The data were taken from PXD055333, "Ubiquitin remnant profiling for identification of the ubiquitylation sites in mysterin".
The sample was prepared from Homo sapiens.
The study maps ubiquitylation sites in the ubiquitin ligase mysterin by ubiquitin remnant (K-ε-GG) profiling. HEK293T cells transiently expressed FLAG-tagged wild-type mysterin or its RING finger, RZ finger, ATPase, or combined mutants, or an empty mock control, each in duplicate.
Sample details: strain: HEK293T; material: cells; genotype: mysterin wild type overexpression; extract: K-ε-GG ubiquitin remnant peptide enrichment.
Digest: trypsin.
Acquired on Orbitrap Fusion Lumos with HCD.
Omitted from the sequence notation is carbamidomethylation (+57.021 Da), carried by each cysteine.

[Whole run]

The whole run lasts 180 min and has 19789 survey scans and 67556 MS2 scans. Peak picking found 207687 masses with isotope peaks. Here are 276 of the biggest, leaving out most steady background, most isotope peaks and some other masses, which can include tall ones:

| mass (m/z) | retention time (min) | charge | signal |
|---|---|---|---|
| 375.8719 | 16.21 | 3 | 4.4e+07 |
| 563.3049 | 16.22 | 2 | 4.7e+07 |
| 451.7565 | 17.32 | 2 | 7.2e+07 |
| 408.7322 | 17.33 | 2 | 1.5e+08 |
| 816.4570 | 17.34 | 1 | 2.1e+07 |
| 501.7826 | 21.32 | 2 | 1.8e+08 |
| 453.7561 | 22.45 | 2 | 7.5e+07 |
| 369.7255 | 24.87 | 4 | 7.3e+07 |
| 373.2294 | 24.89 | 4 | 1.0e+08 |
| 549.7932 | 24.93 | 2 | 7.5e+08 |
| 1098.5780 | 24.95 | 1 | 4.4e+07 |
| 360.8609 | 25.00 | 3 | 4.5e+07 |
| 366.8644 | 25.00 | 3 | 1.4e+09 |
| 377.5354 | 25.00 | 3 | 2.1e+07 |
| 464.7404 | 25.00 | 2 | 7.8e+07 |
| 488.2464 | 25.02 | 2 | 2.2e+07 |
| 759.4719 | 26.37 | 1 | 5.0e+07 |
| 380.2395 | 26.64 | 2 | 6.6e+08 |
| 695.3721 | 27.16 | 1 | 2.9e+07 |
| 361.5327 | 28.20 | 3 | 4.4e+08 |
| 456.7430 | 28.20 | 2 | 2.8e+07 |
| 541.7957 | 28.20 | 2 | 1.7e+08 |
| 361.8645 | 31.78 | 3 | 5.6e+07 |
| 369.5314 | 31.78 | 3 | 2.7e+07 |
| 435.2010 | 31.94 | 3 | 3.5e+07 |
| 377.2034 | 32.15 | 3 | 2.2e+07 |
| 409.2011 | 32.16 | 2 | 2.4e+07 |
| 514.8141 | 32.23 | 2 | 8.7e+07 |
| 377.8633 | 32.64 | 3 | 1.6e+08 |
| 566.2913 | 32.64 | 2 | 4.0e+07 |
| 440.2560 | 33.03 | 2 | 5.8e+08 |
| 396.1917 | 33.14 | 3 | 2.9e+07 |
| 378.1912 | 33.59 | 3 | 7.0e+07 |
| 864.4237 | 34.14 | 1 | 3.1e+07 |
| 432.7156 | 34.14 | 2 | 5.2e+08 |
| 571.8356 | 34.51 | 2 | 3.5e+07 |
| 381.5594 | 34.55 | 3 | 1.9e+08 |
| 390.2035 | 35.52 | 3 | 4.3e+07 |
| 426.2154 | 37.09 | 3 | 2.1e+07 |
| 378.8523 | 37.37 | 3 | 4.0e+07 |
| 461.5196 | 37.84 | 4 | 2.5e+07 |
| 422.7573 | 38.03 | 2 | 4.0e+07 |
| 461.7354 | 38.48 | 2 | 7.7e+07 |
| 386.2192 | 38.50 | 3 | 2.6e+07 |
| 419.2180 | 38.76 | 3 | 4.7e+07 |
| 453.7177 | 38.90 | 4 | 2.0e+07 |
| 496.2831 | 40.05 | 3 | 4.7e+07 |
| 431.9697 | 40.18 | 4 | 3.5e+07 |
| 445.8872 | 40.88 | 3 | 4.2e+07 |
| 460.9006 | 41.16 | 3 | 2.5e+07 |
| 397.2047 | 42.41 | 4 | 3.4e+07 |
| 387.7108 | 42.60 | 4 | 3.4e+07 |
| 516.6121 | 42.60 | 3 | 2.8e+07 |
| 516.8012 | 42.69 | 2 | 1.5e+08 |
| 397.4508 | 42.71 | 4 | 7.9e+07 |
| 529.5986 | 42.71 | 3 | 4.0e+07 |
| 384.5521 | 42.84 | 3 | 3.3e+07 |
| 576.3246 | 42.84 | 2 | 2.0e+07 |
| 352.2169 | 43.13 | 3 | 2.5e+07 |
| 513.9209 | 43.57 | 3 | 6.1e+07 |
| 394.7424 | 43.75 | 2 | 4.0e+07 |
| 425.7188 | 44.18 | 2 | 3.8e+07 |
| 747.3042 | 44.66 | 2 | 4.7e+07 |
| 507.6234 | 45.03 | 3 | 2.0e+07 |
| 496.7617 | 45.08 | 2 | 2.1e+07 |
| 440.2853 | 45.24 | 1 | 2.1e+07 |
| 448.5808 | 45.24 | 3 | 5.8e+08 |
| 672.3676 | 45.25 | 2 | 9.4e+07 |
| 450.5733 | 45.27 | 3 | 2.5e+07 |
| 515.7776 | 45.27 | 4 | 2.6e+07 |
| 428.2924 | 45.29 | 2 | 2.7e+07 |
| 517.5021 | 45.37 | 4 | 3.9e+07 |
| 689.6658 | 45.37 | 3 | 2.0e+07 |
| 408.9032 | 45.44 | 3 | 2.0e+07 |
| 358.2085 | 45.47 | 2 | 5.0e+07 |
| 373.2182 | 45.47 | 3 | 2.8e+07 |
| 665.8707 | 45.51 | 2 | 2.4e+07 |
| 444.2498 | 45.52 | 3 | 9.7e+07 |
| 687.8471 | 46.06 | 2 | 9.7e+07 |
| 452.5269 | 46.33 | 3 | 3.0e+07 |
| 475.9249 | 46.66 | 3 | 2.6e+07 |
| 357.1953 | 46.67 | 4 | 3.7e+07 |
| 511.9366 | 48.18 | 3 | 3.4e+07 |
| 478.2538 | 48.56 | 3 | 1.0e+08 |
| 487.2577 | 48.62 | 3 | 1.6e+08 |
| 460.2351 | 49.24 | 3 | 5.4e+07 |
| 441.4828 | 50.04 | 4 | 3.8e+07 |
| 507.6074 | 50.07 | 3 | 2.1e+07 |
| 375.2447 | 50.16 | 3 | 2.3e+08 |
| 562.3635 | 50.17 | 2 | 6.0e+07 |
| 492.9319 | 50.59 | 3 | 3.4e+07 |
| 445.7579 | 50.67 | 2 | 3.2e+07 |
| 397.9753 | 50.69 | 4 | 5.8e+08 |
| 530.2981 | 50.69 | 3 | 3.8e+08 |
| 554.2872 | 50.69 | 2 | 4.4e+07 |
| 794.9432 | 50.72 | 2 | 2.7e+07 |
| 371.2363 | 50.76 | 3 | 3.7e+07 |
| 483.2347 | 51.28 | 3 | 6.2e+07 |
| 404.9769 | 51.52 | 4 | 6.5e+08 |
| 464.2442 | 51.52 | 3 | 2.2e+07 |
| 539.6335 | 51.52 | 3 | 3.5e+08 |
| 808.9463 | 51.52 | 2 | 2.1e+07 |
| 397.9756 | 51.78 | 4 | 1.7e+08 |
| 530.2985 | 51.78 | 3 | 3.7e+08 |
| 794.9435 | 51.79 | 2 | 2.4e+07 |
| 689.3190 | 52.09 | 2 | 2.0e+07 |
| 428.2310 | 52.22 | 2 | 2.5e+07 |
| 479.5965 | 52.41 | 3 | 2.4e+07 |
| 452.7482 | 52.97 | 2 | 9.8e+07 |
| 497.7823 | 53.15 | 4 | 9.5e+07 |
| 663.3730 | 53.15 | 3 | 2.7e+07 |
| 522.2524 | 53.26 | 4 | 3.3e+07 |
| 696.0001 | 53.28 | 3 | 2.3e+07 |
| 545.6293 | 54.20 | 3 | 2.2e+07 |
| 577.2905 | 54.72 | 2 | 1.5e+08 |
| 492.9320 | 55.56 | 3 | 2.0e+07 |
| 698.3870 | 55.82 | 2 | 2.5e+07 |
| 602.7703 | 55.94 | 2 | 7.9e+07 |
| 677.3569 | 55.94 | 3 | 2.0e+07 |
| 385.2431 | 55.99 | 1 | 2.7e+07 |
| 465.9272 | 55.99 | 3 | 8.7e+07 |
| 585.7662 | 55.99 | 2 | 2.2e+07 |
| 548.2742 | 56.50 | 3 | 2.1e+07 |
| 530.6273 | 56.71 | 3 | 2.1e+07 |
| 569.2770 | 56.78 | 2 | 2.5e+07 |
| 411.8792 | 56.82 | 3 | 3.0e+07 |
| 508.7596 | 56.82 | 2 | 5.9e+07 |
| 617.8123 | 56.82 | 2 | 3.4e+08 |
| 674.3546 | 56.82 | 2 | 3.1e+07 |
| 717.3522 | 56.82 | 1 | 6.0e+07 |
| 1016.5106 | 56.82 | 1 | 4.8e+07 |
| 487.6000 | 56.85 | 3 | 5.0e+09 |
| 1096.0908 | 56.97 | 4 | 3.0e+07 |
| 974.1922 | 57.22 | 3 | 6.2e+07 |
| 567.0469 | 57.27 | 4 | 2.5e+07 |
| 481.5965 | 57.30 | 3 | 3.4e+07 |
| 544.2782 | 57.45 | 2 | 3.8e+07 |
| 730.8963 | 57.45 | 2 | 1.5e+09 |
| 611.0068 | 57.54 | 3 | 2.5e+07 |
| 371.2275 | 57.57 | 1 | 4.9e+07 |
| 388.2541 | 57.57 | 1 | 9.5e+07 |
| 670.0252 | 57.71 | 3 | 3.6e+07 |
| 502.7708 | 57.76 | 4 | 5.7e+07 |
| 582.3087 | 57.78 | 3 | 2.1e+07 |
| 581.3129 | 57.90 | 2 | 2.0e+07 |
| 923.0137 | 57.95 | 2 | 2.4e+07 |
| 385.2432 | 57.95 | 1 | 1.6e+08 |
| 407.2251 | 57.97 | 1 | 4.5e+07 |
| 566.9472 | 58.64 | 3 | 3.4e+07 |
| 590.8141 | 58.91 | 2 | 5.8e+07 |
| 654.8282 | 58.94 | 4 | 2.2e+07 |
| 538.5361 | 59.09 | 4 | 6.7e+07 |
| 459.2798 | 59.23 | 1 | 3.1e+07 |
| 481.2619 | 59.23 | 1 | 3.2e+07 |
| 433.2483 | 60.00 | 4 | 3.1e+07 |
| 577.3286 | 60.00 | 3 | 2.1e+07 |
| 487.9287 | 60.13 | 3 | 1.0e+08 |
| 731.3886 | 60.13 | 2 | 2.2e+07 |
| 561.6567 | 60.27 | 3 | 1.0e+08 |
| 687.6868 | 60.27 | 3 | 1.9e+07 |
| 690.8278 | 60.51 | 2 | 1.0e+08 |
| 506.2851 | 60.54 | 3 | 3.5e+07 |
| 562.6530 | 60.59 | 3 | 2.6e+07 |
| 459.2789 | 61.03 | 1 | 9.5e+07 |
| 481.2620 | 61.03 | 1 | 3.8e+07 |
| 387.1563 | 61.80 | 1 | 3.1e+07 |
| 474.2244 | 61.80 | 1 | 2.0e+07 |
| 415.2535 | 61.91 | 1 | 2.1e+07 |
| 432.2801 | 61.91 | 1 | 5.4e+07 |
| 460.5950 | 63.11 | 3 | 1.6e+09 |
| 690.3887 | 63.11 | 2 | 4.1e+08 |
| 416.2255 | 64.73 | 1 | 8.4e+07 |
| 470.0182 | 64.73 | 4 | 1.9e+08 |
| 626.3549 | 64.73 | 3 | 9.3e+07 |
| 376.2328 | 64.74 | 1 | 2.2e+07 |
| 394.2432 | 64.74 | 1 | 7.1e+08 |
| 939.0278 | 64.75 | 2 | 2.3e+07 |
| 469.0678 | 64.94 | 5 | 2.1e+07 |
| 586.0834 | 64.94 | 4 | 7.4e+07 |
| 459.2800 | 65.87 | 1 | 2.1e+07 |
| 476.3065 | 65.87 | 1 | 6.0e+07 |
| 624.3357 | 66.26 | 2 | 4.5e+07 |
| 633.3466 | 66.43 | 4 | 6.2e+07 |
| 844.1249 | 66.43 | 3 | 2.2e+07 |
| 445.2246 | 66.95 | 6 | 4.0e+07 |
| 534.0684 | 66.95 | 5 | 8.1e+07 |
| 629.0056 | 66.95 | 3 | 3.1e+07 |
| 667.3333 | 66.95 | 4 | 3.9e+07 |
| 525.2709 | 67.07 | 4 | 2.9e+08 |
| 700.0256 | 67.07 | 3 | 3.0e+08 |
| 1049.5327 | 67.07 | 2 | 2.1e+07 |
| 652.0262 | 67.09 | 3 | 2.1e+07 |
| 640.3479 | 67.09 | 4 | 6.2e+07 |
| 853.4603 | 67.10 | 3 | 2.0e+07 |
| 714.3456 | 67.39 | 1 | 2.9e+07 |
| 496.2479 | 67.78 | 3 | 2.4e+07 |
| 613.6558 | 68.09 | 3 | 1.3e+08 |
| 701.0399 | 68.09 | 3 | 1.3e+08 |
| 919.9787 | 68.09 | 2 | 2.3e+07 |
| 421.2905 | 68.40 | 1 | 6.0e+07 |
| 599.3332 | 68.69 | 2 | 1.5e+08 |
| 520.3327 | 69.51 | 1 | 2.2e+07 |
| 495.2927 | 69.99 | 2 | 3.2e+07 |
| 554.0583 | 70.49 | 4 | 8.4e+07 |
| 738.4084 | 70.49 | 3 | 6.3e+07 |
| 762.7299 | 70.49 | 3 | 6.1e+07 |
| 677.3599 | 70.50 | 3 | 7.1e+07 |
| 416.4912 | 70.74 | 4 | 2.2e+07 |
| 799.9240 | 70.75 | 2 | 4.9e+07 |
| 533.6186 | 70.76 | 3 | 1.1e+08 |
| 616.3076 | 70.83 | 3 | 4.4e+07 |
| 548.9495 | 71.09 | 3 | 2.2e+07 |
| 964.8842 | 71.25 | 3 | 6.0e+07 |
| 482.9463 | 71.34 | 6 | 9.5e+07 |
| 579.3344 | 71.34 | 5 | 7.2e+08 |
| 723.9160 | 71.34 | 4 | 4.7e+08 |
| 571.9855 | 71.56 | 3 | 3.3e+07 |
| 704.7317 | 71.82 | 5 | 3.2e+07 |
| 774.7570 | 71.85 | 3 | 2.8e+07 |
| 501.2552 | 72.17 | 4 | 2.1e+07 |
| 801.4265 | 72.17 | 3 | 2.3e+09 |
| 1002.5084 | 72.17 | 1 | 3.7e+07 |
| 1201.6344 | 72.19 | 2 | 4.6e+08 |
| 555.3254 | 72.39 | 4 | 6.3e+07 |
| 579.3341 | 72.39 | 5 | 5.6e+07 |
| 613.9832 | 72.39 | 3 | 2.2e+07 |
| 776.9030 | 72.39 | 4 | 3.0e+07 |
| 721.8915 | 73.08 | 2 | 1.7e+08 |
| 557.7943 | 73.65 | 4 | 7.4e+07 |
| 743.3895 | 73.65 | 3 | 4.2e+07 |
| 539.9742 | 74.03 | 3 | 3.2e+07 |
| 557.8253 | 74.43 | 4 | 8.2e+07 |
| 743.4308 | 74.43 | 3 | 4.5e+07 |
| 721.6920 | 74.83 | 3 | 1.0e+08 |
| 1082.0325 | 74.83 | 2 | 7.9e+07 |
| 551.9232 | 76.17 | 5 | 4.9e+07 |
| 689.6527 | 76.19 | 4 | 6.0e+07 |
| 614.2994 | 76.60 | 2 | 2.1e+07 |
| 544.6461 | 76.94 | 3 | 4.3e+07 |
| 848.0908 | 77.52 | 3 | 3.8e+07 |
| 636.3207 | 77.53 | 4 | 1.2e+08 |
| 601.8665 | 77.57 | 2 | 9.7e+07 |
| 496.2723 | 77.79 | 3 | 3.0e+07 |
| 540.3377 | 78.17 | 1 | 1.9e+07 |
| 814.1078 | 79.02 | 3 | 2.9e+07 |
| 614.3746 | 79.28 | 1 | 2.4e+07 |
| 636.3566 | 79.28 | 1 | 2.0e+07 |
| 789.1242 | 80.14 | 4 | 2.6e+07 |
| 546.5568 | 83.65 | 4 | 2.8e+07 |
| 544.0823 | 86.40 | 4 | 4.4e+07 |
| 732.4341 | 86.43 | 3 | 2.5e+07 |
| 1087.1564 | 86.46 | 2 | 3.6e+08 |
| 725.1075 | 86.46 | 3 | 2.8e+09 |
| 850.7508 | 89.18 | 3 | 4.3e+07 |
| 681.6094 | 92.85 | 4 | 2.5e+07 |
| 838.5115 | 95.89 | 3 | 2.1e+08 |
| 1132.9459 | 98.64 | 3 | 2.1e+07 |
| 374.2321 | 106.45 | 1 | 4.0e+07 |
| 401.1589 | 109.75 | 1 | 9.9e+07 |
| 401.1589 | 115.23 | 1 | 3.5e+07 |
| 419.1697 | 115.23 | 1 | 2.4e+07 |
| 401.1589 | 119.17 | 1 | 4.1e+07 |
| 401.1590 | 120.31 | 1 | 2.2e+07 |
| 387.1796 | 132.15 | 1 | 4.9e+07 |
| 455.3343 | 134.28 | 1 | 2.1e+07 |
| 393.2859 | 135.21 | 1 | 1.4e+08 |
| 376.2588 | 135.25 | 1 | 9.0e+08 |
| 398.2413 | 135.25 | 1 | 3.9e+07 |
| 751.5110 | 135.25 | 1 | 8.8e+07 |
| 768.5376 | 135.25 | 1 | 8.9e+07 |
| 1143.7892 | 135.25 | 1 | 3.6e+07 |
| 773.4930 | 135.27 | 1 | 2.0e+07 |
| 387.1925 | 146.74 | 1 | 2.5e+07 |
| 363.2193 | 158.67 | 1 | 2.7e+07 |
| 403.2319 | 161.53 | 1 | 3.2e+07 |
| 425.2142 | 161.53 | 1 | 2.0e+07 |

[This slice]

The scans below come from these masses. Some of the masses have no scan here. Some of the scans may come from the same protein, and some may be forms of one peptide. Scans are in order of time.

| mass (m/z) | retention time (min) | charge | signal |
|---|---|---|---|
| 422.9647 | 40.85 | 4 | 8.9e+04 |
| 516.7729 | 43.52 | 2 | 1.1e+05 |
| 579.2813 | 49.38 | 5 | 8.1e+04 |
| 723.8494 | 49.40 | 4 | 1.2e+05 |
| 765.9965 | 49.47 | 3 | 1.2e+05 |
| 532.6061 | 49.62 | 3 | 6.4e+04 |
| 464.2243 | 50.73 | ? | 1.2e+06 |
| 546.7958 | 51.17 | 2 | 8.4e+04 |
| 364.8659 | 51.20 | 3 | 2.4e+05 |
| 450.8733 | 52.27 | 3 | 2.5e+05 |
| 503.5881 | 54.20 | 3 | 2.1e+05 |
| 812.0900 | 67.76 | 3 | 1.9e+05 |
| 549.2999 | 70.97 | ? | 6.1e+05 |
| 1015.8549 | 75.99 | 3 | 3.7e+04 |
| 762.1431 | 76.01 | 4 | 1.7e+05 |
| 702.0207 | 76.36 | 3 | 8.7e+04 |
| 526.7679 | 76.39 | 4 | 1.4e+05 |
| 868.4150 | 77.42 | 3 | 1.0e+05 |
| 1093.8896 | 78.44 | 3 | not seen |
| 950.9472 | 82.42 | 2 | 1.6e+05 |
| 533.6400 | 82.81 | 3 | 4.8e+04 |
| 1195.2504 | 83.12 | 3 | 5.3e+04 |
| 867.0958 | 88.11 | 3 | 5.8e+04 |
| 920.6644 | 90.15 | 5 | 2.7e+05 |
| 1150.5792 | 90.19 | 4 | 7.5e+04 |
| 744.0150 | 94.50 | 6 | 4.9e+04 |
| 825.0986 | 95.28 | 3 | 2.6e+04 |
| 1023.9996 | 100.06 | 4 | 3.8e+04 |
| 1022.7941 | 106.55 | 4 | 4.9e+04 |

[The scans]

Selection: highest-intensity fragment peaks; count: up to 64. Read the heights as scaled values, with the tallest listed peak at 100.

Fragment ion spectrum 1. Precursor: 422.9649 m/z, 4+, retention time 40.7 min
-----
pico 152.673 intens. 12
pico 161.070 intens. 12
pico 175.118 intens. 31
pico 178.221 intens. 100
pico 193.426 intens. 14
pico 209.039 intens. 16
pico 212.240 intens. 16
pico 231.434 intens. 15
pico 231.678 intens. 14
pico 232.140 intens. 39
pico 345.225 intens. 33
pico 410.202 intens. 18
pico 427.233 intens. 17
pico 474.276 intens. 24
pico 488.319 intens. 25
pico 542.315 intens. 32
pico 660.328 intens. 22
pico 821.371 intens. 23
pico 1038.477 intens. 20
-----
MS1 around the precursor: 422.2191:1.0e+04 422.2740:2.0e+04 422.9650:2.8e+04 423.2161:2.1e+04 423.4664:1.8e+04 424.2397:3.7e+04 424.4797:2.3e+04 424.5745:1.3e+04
Fragment annotation: y1 = 175.118 | y2 = 232.140 | y3 = 345.225 | y6 = 660.328 | b4 = 427.233 | b4-17 = 410.202
Possible identities:
* KSPNLSK[+114.0429]CGEELGR, medium
* K[+114.0429]SPNLSKCGEELGR, very low

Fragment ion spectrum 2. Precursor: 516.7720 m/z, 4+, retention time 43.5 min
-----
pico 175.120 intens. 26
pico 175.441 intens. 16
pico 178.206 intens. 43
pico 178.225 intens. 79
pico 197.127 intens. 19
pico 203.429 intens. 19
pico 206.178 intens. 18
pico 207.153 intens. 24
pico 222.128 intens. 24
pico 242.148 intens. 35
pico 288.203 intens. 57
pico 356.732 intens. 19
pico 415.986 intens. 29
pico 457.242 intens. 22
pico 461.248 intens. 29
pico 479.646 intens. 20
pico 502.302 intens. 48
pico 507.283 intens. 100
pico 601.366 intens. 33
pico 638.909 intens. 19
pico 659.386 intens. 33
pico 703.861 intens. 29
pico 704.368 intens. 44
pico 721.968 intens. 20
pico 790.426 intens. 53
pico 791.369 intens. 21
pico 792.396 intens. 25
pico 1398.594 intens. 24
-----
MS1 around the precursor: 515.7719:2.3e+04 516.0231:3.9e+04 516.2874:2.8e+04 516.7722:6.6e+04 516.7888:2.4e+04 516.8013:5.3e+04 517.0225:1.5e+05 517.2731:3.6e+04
Fragment annotation: no ion series assigned
Possible identities: no reliable match

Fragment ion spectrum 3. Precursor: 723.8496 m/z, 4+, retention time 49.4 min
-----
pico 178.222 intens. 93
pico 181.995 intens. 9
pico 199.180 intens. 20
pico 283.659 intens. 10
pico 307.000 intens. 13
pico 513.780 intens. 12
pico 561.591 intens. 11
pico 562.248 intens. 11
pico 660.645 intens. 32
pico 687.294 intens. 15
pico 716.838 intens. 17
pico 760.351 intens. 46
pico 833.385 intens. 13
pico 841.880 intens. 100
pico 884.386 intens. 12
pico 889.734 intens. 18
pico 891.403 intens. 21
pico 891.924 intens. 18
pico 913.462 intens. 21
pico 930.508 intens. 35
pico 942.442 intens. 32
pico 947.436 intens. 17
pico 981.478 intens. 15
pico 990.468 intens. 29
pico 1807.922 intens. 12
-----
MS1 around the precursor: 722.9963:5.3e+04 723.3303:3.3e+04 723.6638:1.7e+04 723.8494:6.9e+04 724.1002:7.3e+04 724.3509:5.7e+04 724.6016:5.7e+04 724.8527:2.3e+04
Fragment annotation: y8 = 930.508 | y12^2 = 716.838 | y13^2 = 760.351 | y14^2 = 841.880 | y14^3 = 561.591 | y15^2 = 891.403 | y17^2 = 990.468 | y17^3 = 660.645 | b7 = 913.462 | y17-18^2 = 981.478 | a2 = 199.180
Possible identities:
* LLK[+114.0429]EGEEPTVYSDEEEPKDESARK, fairly high

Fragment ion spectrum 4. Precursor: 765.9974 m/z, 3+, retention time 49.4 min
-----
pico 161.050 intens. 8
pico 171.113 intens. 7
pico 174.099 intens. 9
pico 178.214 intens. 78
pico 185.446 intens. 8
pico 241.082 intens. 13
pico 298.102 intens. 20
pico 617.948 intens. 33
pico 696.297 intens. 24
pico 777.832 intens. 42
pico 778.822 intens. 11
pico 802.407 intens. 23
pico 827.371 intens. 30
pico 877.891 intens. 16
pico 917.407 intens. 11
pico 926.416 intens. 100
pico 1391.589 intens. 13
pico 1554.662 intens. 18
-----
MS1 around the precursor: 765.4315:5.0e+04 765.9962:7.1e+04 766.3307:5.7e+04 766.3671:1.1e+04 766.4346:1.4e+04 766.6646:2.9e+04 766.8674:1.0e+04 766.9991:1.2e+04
Fragment annotation: y7 = 802.407 | y12 = 1391.589 | y12^2 = 696.297 | y13 = 1554.662 | y13^2 = 777.832 | y14^2 = 827.371 | y15^2 = 877.891 | y16^2 = 926.416 | y16-18^2 = 917.407 | b3-18 = 298.102
Possible identities:
* EGEEPTVYSDEEEPKDESAR, fairly high

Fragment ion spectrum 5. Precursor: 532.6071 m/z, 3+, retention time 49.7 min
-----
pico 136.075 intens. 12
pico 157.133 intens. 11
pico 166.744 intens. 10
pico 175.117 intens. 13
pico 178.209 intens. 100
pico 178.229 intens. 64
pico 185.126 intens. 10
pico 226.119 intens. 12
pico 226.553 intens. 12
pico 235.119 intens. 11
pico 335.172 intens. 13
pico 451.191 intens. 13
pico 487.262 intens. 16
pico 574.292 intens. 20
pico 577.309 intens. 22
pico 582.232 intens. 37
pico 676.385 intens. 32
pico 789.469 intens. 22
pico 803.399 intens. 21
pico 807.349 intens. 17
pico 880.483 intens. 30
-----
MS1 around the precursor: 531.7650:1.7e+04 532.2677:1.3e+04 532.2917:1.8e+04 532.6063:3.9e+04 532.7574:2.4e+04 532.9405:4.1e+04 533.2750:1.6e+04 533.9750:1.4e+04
Fragment annotation: y3 = 335.172 | y4 = 577.309 | y5 = 676.385 | y6 = 789.469 | b2 = 235.119 | b4 = 451.191 | b5 = 582.232 | b7 = 807.349
Possible identities:
* HPSEMPQLVK[+114.0429]GMK, high

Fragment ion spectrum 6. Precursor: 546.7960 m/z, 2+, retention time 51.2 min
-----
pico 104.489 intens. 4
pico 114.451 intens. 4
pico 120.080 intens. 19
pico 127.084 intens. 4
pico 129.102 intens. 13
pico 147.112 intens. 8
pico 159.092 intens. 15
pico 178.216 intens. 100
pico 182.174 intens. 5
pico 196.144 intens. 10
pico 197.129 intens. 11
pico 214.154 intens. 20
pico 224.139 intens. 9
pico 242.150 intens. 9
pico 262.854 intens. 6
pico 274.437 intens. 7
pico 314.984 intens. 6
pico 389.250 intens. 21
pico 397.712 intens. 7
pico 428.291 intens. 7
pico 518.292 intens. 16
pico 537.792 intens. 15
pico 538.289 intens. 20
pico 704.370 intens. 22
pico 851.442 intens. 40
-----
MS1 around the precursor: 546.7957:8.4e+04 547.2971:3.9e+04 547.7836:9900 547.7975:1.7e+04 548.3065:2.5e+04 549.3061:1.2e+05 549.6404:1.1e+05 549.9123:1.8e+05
Fragment annotation: y1 = 147.112 | y2 = 389.250 | y3 = 518.292 | y4 = 704.370 | y5 = 851.442 | b2 = 242.150 | y1-18 = 129.102 | b2-18 = 224.139 | a2 = 214.154 | precursor-18^2 = 537.792 | immonium F = 120.080 | immonium W = 159.092 | precursor-18^2+i = 538.289
Possible identities:
* QLFWEK[+114.0429]K, high

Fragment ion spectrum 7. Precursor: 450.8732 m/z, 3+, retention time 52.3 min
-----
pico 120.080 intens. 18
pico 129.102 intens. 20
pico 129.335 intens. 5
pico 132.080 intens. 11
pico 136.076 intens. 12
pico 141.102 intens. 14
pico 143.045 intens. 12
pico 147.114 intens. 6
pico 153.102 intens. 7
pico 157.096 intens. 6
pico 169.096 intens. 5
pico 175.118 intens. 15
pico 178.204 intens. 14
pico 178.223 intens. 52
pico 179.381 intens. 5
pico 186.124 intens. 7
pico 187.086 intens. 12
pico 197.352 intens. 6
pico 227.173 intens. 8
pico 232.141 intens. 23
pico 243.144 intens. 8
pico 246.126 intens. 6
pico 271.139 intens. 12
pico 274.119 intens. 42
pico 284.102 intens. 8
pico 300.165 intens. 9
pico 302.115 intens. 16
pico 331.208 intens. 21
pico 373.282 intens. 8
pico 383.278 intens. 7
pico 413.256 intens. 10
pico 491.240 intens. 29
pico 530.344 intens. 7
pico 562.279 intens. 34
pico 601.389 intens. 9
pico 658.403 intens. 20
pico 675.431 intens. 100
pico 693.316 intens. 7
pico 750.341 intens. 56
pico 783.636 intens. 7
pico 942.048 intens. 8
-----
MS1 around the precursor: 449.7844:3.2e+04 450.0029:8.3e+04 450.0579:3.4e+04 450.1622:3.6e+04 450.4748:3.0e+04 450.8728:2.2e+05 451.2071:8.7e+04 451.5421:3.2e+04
Fragment annotation: y1 = 175.118 | y2 = 232.141 | y3 = 331.208 | y4 = 491.240 | y4^2 = 246.126 | y5 = 562.279 | y6 = 693.316 | y7 = 750.341 | b2 = 302.115 | b2-18 = 284.102 | a2 = 274.119
Possible identities:
* DWGK[+114.0429]GMACVGR, high

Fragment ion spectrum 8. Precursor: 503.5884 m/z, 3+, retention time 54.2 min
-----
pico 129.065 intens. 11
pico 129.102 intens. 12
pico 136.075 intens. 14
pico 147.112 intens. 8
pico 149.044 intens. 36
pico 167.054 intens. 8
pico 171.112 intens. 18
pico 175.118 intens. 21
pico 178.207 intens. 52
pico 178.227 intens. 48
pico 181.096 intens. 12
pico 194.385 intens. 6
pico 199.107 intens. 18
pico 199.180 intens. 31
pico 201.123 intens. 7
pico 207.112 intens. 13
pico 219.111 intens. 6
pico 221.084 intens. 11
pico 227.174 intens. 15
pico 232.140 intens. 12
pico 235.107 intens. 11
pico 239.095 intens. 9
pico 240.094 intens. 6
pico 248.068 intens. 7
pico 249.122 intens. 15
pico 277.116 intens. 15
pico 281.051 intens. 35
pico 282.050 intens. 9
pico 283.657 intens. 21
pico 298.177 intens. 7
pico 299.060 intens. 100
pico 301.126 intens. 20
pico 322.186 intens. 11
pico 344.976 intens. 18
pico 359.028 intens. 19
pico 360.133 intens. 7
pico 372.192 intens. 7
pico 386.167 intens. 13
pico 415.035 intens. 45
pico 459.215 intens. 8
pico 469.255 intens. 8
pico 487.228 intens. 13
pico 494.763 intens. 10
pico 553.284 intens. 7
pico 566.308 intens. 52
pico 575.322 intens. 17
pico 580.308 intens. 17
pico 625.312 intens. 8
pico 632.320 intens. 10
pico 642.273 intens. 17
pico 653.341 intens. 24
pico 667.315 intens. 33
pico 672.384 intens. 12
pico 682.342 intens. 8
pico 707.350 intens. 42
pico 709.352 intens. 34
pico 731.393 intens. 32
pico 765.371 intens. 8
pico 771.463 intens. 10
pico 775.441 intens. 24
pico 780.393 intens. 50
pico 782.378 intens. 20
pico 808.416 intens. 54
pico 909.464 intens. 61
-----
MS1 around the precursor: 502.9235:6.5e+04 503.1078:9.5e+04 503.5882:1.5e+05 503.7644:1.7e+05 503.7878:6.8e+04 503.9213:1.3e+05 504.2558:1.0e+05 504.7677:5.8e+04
Fragment annotation: y1 = 175.118 | y2 = 322.186 | y3 = 469.255 | y4 = 566.308 | y4^2 = 283.657 | y5 = 653.341 | y6 = 782.378 | b2 = 129.065 | b4 = 386.167
Possible identities:
* GAQEVK[+114.0429]ESPFFR, high

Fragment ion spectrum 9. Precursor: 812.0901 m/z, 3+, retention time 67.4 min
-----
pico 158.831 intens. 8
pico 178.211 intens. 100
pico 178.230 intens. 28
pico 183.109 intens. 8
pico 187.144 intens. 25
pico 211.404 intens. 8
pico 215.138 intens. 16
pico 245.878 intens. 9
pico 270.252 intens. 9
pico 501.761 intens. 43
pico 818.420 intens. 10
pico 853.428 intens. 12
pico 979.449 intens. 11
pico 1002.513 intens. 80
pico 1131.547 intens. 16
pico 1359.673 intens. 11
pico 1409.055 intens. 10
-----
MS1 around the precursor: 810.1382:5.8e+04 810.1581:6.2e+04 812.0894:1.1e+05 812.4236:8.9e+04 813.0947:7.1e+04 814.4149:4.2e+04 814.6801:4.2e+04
Fragment annotation: b8 = 818.420 | b10 = 1002.513 | b11 = 1131.547 | b2-18 = 183.109
Possible identities:
* LSGLNAFDIAEELVKTM[+15.9949]DLPK[+114.0429], low
* LSGLNAFDIAEELVK[+114.0429]TM[+15.9949]DLPK, very low

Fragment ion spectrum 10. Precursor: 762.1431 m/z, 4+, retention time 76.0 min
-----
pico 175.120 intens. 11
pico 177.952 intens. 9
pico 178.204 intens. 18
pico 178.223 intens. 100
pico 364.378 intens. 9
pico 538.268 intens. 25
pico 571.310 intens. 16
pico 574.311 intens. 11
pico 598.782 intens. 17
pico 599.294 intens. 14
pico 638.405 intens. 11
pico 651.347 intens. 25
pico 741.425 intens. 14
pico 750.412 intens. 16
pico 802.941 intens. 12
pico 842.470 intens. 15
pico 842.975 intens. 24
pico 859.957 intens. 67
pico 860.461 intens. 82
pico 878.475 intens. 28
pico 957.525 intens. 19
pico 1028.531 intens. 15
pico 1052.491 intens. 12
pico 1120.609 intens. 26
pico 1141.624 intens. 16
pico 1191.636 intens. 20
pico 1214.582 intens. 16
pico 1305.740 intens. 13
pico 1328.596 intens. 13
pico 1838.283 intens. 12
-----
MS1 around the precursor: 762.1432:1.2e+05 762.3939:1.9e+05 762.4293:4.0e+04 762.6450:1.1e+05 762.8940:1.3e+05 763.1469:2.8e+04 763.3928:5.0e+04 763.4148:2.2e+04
Fragment annotation: y1 = 175.120 | y4 = 538.268 | y5 = 651.347 | y6 = 750.412 | y7 = 878.475 | y8 = 1120.609 | y9 = 1191.636 | y14^2 = 859.957 | b11 = 1214.582 | y7-18 = 860.461 | b11-18^2 = 598.782
Possible identities:
* ASQQQKPEDTTIPSTELAK[+114.0429]QVIEYAR, fairly high

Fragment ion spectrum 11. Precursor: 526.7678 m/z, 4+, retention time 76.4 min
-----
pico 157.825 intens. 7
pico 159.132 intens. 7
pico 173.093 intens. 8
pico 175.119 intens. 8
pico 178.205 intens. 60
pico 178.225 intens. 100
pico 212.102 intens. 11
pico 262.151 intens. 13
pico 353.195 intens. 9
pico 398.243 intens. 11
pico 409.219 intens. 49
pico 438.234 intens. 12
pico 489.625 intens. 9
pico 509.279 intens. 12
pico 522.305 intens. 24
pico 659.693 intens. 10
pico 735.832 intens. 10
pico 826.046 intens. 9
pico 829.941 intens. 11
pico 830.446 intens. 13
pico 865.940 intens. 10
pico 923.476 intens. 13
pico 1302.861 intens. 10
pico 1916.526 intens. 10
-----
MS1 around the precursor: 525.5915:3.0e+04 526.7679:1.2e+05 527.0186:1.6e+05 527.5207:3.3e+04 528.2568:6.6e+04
Fragment annotation: y1 = 175.119 | y2 = 262.151 | y3 = 409.219 | y4 = 522.305 | y13^2 = 829.941 | b2 = 173.093 | y13^2+i = 830.446
Possible identities:
* ATSDADLK[+114.0429]EHMVGIIFSR, fairly high

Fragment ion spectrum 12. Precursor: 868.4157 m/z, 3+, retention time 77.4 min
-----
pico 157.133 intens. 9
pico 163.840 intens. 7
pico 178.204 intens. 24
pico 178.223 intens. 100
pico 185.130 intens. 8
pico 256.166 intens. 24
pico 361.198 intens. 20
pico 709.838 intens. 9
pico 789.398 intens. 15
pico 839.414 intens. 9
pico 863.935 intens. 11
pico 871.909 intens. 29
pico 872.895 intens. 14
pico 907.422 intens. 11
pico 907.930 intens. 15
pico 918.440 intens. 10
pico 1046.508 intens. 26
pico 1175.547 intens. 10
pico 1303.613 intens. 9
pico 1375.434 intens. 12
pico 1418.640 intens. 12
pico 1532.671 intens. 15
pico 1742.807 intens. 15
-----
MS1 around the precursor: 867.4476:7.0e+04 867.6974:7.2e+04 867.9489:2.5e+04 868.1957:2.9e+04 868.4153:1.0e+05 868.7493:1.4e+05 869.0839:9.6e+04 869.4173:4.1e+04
Fragment annotation: y2 = 361.198 | y5 = 789.398 | y6 = 918.440 | y8 = 1046.508 | y9 = 1175.547 | y10 = 1303.613 | y11 = 1418.640 | y12 = 1532.671 | y14 = 1742.807 | y14^2 = 871.909 | y15^2 = 907.422 | b2 = 185.130 | b3 = 256.166 | a2 = 157.133 | y15^2+i = 907.930
Possible identities:
* ALALNCFAPINDQEGAEAK[+114.0429]DWR, high

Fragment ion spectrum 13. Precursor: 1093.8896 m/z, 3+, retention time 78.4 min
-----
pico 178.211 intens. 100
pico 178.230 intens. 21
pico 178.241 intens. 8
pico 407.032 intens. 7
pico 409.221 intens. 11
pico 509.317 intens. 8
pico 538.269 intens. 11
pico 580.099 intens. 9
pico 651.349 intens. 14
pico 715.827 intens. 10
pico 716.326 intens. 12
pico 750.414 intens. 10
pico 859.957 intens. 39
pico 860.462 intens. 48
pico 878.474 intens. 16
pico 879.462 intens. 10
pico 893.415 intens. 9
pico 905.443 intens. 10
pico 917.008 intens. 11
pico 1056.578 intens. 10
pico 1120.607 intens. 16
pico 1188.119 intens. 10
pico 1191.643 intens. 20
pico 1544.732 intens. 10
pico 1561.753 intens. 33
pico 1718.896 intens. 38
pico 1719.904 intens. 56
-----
Compared with scan 10, the neutral mass is about 234.10 Da heavier. Recurring here: scan 10's y4, y5, y6, y7, y8, y9 and y14^2. Shifted by that mass: that scan's y1 to 409.221 (y3 here).
Fragment annotation: y3 = 409.221 | y4 = 538.269 | y5 = 651.349 | y6 = 750.414 | y7 = 878.474 | y8 = 1120.607 | y9 = 1191.643 | y14 = 1718.896 | y14^2 = 859.957 | y20^2 = 1188.119 | b8 = 905.443 | b14 = 1561.753 | y7-18 = 860.462 | b13-18^2 = 715.827 | b13-17^2 = 716.326 | b14-17 = 1544.732 | y14+i = 1719.904
Possible identities:
* SFASQQQKPEDTTIPSTELAK[+114.0429]QVIEYAR, fairly high

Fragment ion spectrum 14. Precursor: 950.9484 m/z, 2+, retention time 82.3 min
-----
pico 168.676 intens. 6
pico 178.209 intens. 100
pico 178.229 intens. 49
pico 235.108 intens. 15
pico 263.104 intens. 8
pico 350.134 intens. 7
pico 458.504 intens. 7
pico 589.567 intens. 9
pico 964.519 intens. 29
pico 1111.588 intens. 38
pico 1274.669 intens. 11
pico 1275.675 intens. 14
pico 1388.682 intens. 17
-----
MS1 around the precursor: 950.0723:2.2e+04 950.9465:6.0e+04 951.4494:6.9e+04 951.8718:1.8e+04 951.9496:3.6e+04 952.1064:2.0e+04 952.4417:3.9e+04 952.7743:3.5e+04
Fragment annotation: y7 = 964.519 | y8 = 1111.588 | y9 = 1274.669 | y10 = 1388.682 | b2 = 263.104 | b3 = 350.134 | a2 = 235.108 | y9+i = 1275.675
Possible identities:
* DFSYNYFGFK[+114.0429]TLER, fairly high

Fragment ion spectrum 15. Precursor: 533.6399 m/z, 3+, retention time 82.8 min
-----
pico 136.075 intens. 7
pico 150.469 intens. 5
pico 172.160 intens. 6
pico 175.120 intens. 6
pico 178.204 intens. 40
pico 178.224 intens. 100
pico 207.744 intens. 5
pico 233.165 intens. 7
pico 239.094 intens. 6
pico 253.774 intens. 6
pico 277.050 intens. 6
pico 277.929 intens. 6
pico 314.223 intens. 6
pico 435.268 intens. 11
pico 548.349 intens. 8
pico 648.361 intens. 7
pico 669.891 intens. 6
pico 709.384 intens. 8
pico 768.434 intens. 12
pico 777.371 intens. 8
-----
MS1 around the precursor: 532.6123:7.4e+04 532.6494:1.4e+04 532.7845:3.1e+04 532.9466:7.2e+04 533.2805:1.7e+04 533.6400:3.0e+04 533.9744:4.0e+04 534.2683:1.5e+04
Fragment annotation: y1 = 175.120 | y3 = 435.268 | y4 = 548.349 | y6 = 768.434 | y10^2 = 669.891 | a2 = 233.165 | immonium Y = 136.075
Possible identities:
* IFSQK[+114.0429]LGYLLFR, fairly high

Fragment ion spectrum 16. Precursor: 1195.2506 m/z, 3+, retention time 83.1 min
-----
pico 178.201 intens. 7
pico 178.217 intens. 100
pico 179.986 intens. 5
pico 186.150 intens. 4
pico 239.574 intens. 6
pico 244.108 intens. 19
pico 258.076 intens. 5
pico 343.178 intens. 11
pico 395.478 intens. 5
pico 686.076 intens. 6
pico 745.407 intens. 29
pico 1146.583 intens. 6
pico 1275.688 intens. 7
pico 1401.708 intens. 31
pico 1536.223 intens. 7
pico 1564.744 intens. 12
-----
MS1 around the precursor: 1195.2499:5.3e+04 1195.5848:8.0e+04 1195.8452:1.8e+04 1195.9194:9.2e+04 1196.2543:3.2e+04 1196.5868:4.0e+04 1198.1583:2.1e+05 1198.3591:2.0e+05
Fragment annotation: y7 = 745.407 | y13 = 1401.708 | y26^2 = 1536.223 | y27^2 = 1564.744 | b2 = 244.108 | b3 = 343.178
Possible identities:
* GWVLGPNNYYSFASQQQK[+114.0429]PEDTTIPSTELAK, low

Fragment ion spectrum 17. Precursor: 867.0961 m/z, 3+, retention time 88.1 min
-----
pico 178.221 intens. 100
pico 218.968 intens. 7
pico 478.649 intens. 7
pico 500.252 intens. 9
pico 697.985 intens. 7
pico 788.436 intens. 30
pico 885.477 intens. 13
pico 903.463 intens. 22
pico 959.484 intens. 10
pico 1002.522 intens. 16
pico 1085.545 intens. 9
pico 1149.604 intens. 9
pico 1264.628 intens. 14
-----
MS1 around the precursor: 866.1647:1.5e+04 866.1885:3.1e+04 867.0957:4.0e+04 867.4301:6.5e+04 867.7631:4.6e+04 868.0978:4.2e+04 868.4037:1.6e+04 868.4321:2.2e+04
Fragment annotation: y7 = 788.436 | y8 = 903.463 | y10 = 1149.604 | y11 = 1264.628 | b7-18 = 959.484
Possible identities:
* IQK[+114.0429]LCYGLNMDFVDPAQITMK, fairly high

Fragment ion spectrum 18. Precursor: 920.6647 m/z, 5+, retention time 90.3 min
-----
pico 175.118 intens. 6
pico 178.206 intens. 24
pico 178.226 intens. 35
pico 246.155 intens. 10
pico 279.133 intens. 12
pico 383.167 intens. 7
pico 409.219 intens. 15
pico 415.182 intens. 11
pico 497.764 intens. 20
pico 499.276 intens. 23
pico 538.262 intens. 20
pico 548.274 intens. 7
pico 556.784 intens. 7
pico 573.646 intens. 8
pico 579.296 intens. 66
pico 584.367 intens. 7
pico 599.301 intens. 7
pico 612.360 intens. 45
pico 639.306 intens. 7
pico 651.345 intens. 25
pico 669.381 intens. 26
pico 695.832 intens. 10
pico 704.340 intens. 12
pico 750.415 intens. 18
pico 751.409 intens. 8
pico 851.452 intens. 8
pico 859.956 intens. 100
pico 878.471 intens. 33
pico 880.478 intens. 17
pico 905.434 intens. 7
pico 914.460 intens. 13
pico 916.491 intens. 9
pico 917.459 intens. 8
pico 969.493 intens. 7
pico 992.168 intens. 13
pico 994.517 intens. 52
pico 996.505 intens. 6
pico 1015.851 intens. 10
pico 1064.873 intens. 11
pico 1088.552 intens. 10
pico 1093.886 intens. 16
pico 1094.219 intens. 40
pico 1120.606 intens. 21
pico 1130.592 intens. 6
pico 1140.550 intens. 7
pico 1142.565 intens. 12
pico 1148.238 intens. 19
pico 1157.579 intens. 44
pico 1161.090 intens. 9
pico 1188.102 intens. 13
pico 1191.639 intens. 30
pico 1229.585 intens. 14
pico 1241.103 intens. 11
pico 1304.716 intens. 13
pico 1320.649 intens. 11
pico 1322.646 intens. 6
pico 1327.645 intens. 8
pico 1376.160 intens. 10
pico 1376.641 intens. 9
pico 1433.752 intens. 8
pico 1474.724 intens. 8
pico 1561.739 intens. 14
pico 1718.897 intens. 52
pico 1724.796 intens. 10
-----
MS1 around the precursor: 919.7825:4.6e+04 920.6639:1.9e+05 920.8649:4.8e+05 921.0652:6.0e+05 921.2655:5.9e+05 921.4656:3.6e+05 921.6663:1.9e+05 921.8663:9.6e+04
Relative to scan 13, this peptide measures about 1319.64 Da heavier. The peaks in common include that scan's y5, y6, y7, y8, y9, y14, y14^2 and y20^2.
Fragment annotation: y1 = 175.118 | y2 = 246.155 | y3 = 409.219 | y4 = 538.262 | y5 = 651.345 | y6 = 750.415 | y7 = 878.471 | y8 = 1120.606 | y9 = 1191.639 | y10 = 1304.716 | y11 = 1433.752 | y14 = 1718.897 | y14^2 = 859.956 | y14^3 = 573.646 | y15^2 = 916.491 | y20^2 = 1188.102 | y25^3 = 992.168 | y26^3 = 1015.851 | y27^3 = 1064.873 | y28^3 = 1093.886 | y29^3 = 1148.238 | b4 = 499.276 | b5 = 612.360 | b6 = 669.381 | b8 = 880.478 | b9 = 994.517 | b9^2 = 497.764 | b10 = 1157.579 | b10^2 = 579.296 | b11 = 1320.649 | b12^2 = 704.340 | y14-17^2 = 851.452 | b10-17 = 1140.550 | b12-17^2 = 695.832 | a5 = 584.367 | int(GPNN) = 383.167 | int(PSTE) = 415.182 | int(PSTELA) = 599.301 | y28^3+i = 1094.219
Possible identities:
* RGWVLGPNNYYSFASQQQKPEDTTIPSTELAK[+114.0429]QVIEYAR, high

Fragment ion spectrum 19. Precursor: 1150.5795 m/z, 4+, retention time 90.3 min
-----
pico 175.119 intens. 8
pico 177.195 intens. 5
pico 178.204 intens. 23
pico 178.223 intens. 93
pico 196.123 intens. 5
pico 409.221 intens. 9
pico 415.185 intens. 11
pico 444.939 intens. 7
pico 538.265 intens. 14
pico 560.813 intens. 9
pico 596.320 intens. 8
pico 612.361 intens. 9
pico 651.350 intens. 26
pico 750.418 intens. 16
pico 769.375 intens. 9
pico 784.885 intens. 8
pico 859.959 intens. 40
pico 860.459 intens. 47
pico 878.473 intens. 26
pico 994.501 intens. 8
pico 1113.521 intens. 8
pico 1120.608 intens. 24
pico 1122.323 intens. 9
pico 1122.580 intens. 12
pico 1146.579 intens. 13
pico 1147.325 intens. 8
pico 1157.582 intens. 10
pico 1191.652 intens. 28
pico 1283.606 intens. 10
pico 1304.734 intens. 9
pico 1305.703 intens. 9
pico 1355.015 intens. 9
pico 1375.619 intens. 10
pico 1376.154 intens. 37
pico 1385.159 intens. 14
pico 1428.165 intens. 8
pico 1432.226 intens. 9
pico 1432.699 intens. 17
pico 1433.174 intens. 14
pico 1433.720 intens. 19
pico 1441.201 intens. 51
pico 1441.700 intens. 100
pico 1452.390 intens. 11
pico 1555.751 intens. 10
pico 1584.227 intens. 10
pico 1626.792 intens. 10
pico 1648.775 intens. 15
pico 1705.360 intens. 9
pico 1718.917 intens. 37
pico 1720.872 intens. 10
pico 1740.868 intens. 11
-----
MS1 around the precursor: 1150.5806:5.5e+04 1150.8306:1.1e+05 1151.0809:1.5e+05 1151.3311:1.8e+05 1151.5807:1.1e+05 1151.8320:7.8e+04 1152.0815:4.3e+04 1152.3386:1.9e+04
The same neutral mass as scan 18, at another charge and at about the same time. Recurring here: that scan's y5, y6, y7, y8, y9, y10, y14 and y14^2.
Fragment annotation: y1 = 175.119 | y3 = 409.221 | y4 = 538.265 | y5 = 651.350 | y6 = 750.418 | y7 = 878.473 | y8 = 1120.608 | y8^2 = 560.813 | y9 = 1191.652 | y9^2 = 596.320 | y10 = 1304.734 | y14 = 1718.917 | y14^2 = 859.959 | b5 = 612.361 | b10 = 1157.582 | b22^2 = 1283.606 | b25^2 = 1441.201 | y7-18 = 860.459 | b13-17^2 = 769.375 | b24-17^2 = 1376.154 | b25-17^2 = 1432.699 | int(PSTE) = 415.185 | b25^2+i = 1441.700
Possible identities:
* RGWVLGPNNYYSFASQQQKPEDTTIPSTELAK[+114.0429]QVIEYAR, fairly high

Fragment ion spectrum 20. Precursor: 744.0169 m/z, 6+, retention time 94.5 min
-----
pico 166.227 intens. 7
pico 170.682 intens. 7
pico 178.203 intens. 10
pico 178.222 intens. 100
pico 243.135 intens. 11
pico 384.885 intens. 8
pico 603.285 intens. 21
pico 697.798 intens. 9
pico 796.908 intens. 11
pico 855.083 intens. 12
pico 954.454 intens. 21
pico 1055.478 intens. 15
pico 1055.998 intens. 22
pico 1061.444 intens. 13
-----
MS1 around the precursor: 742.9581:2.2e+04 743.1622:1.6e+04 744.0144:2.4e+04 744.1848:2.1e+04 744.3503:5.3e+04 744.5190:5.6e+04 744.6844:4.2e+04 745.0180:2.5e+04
Fragment annotation: y12^2 = 796.908 | y14^2 = 954.454 | y16^2 = 1055.478 | b12^2 = 697.798 | b9-18 = 1061.444
Possible identities:
* EALKDEYDDLSDLTAAQQETLSDWESQFTFK[+114.0429]YHHVGK, low
* EALKDEYDDLSDLTAAQQETLSDWESQFTFKYHHVGK[+114.0429], very low

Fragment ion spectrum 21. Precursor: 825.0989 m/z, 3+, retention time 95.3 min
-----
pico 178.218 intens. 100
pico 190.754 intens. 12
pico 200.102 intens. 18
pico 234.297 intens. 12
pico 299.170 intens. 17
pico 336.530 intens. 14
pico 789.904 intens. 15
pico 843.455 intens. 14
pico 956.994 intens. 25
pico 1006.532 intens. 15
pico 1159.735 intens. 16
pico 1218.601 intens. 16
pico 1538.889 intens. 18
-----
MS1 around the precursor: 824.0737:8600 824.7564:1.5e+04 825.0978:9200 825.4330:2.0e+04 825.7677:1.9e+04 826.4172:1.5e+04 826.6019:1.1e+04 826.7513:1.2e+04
Fragment annotation: y15^2 = 956.994 | y16^2 = 1006.532 | b2 = 200.102 | b3 = 299.170
Possible identities:
* AQVYVPLK[+114.0429]ELLNETEEEINK, fairly high
* AQVYVPLKELLNETEEEINK[+114.0429], very low

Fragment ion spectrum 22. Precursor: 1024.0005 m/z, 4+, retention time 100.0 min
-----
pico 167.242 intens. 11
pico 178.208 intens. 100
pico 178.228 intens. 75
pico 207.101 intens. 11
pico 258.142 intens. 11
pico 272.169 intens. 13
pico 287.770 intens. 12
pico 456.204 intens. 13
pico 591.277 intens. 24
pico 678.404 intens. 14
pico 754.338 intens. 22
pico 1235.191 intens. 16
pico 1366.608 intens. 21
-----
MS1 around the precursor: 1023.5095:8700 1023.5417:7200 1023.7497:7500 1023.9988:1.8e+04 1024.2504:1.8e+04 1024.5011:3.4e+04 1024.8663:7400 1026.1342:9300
Fragment annotation: y2 = 272.169 | y5 = 591.277 | y6 = 754.338 | y11 = 1366.608
Possible identities:
* LK[+114.0429]DINKVAEDLESEGLMAEEVQAVQQQEVYGMMPR at M+1, very low
* LKDINK[+114.0429]VAEDLESEGLMAEEVQAVQQQEVYGMMPR at M+1, very low

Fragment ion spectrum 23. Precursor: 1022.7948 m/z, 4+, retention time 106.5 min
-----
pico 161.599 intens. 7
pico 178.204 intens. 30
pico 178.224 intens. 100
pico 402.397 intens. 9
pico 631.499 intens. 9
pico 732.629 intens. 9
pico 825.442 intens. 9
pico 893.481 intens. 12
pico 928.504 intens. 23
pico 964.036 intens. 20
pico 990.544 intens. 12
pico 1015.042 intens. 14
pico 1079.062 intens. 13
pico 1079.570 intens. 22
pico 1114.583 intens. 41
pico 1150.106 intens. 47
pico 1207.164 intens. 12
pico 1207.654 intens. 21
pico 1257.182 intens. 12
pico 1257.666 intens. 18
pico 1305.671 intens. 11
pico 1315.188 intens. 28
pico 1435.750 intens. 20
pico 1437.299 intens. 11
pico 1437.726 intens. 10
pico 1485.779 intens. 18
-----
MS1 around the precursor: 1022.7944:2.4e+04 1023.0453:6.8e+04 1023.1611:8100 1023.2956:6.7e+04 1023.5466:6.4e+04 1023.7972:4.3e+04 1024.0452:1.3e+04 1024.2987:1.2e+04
Fragment annotation: y16^2 = 928.504 | y17^2 = 964.036 | y19^2 = 1079.062 | y20^2 = 1114.583 | y21^2 = 1150.106 | y23^2 = 1257.182 | y26^2 = 1435.750 | y27^3 = 990.544 | y24-18^2 = 1305.671 | y19^2+i = 1079.570
Possible identities:
* VIQGLYSGVTTVELDTLAAETAATLTTK[+114.0429]HPDYAILAAR, low

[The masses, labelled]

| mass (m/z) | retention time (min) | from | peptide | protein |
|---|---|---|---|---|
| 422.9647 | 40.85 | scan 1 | KSPNLSK[+114.0429]CGEELGR (site uncertain) | PSMD8 |
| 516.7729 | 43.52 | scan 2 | unlabelled | - |
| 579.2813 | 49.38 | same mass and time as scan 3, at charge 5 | LLK[+114.0429]EGEEPTVYSDEEEPKDESARK | PGRMC1 |
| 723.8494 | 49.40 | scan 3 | LLK[+114.0429]EGEEPTVYSDEEEPKDESARK | PGRMC1 |
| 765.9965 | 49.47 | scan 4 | EGEEPTVYSDEEEPKDESAR | PGRMC1 |
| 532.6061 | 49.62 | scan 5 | HPSEMPQLVK[+114.0429]GMK | EFL1 |
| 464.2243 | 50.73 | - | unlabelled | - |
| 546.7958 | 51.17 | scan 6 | QLFWEK[+114.0429]K | MBD3 |
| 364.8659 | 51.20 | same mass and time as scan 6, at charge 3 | QLFWEK[+114.0429]K | MBD3 |
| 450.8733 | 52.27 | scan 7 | DWGK[+114.0429]GMACVGR | UHRF1 |
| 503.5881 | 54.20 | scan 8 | GAQEVK[+114.0429]ESPFFR | GRK2 |
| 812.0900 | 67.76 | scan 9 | LSGLNAFDIAEELVKTM[+15.9949]DLPK[+114.0429] (only a guess) | MBD3, if the peptide is right |
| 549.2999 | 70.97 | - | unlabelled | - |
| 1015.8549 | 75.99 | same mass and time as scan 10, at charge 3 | ASQQQKPEDTTIPSTELAK[+114.0429]QVIEYAR | PSMD8 |
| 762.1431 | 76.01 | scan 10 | ASQQQKPEDTTIPSTELAK[+114.0429]QVIEYAR | PSMD8 |
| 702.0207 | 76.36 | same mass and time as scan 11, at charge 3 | ATSDADLK[+114.0429]EHMVGIIFSR | MYCBP2 |
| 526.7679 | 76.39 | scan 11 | ATSDADLK[+114.0429]EHMVGIIFSR | MYCBP2 |
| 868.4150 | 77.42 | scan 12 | ALALNCFAPINDQEGAEAK[+114.0429]DWR | UHRF1 |
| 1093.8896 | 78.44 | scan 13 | SFASQQQKPEDTTIPSTELAK[+114.0429]QVIEYAR | PSMD8 |
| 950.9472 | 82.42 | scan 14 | DFSYNYFGFK[+114.0429]TLER | RRM1 |
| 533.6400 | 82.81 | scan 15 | IFSQK[+114.0429]LGYLLFR | GRK2 |
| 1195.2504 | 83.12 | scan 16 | GWVLGPNNYYSFASQQQK[+114.0429]PEDTTIPSTELAK (uncertain) | PSMD8, if the peptide is right |
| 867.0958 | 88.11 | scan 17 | IQK[+114.0429]LCYGLNMDFVDPAQITMK | RRM1 |
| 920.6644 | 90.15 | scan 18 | RGWVLGPNNYYSFASQQQKPEDTTIPSTELAK[+114.0429]QVIEYAR | PSMD8 |
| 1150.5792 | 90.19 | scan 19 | RGWVLGPNNYYSFASQQQKPEDTTIPSTELAK[+114.0429]QVIEYAR | PSMD8 |
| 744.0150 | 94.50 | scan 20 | EALKDEYDDLSDLTAAQQETLSDWESQFTFK[+114.0429]YHHVGK (uncertain) | PGRMC1, if the peptide is right |
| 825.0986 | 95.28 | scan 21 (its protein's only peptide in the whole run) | AQVYVPLK[+114.0429]ELLNETEEEINK (site uncertain) | NDC80 (rests on one peptide) |
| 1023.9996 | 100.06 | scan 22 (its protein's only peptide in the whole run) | LK[+114.0429]DINKVAEDLESEGLMAEEVQAVQQQEVYGMMPR at M+1 (only a guess) | SPTAN1, if the peptide is right (rests on one peptide) |
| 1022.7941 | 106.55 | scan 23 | VIQGLYSGVTTVELDTLAAETAATLTTK[+114.0429]HPDYAILAAR (uncertain) | RRM1, if the peptide is right |

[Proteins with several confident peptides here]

- Scans 1, 10, 13, 18 and 19: 4 peptides of 26S proteasome non-ATPase regulatory subunit 8 (PSMD8, P48556). These scans cover residues 105-118 and 306-344 of its 350 residues. Scan 16 may belong here too.
- Scans 3 and 4: 2 peptides of Membrane-associated progesterone receptor component 1 (PGRMC1, O00264). These scans cover residues 170-193 of its 195 residues. Scan 20 may belong here too.
- Scans 7 and 12: 2 peptides of E3 ubiquitin-protein ligase UHRF1 (UHRF1, Q96T88). These scans cover residues 396-406 and 507-528 of its 793 residues.
- Scans 8 and 15: 2 peptides of Beta-adrenergic receptor kinase 1 (GRK2, P25098). These scans cover residues 58-69 and 443-454 of its 689 residues.
- Scans 14 and 17: 2 peptides of Ribonucleoside-diphosphate reductase large subunit (RRM1, P23921). These scans cover residues 22-42 and 140-153 of its 792 residues. Scan 23 may belong here too.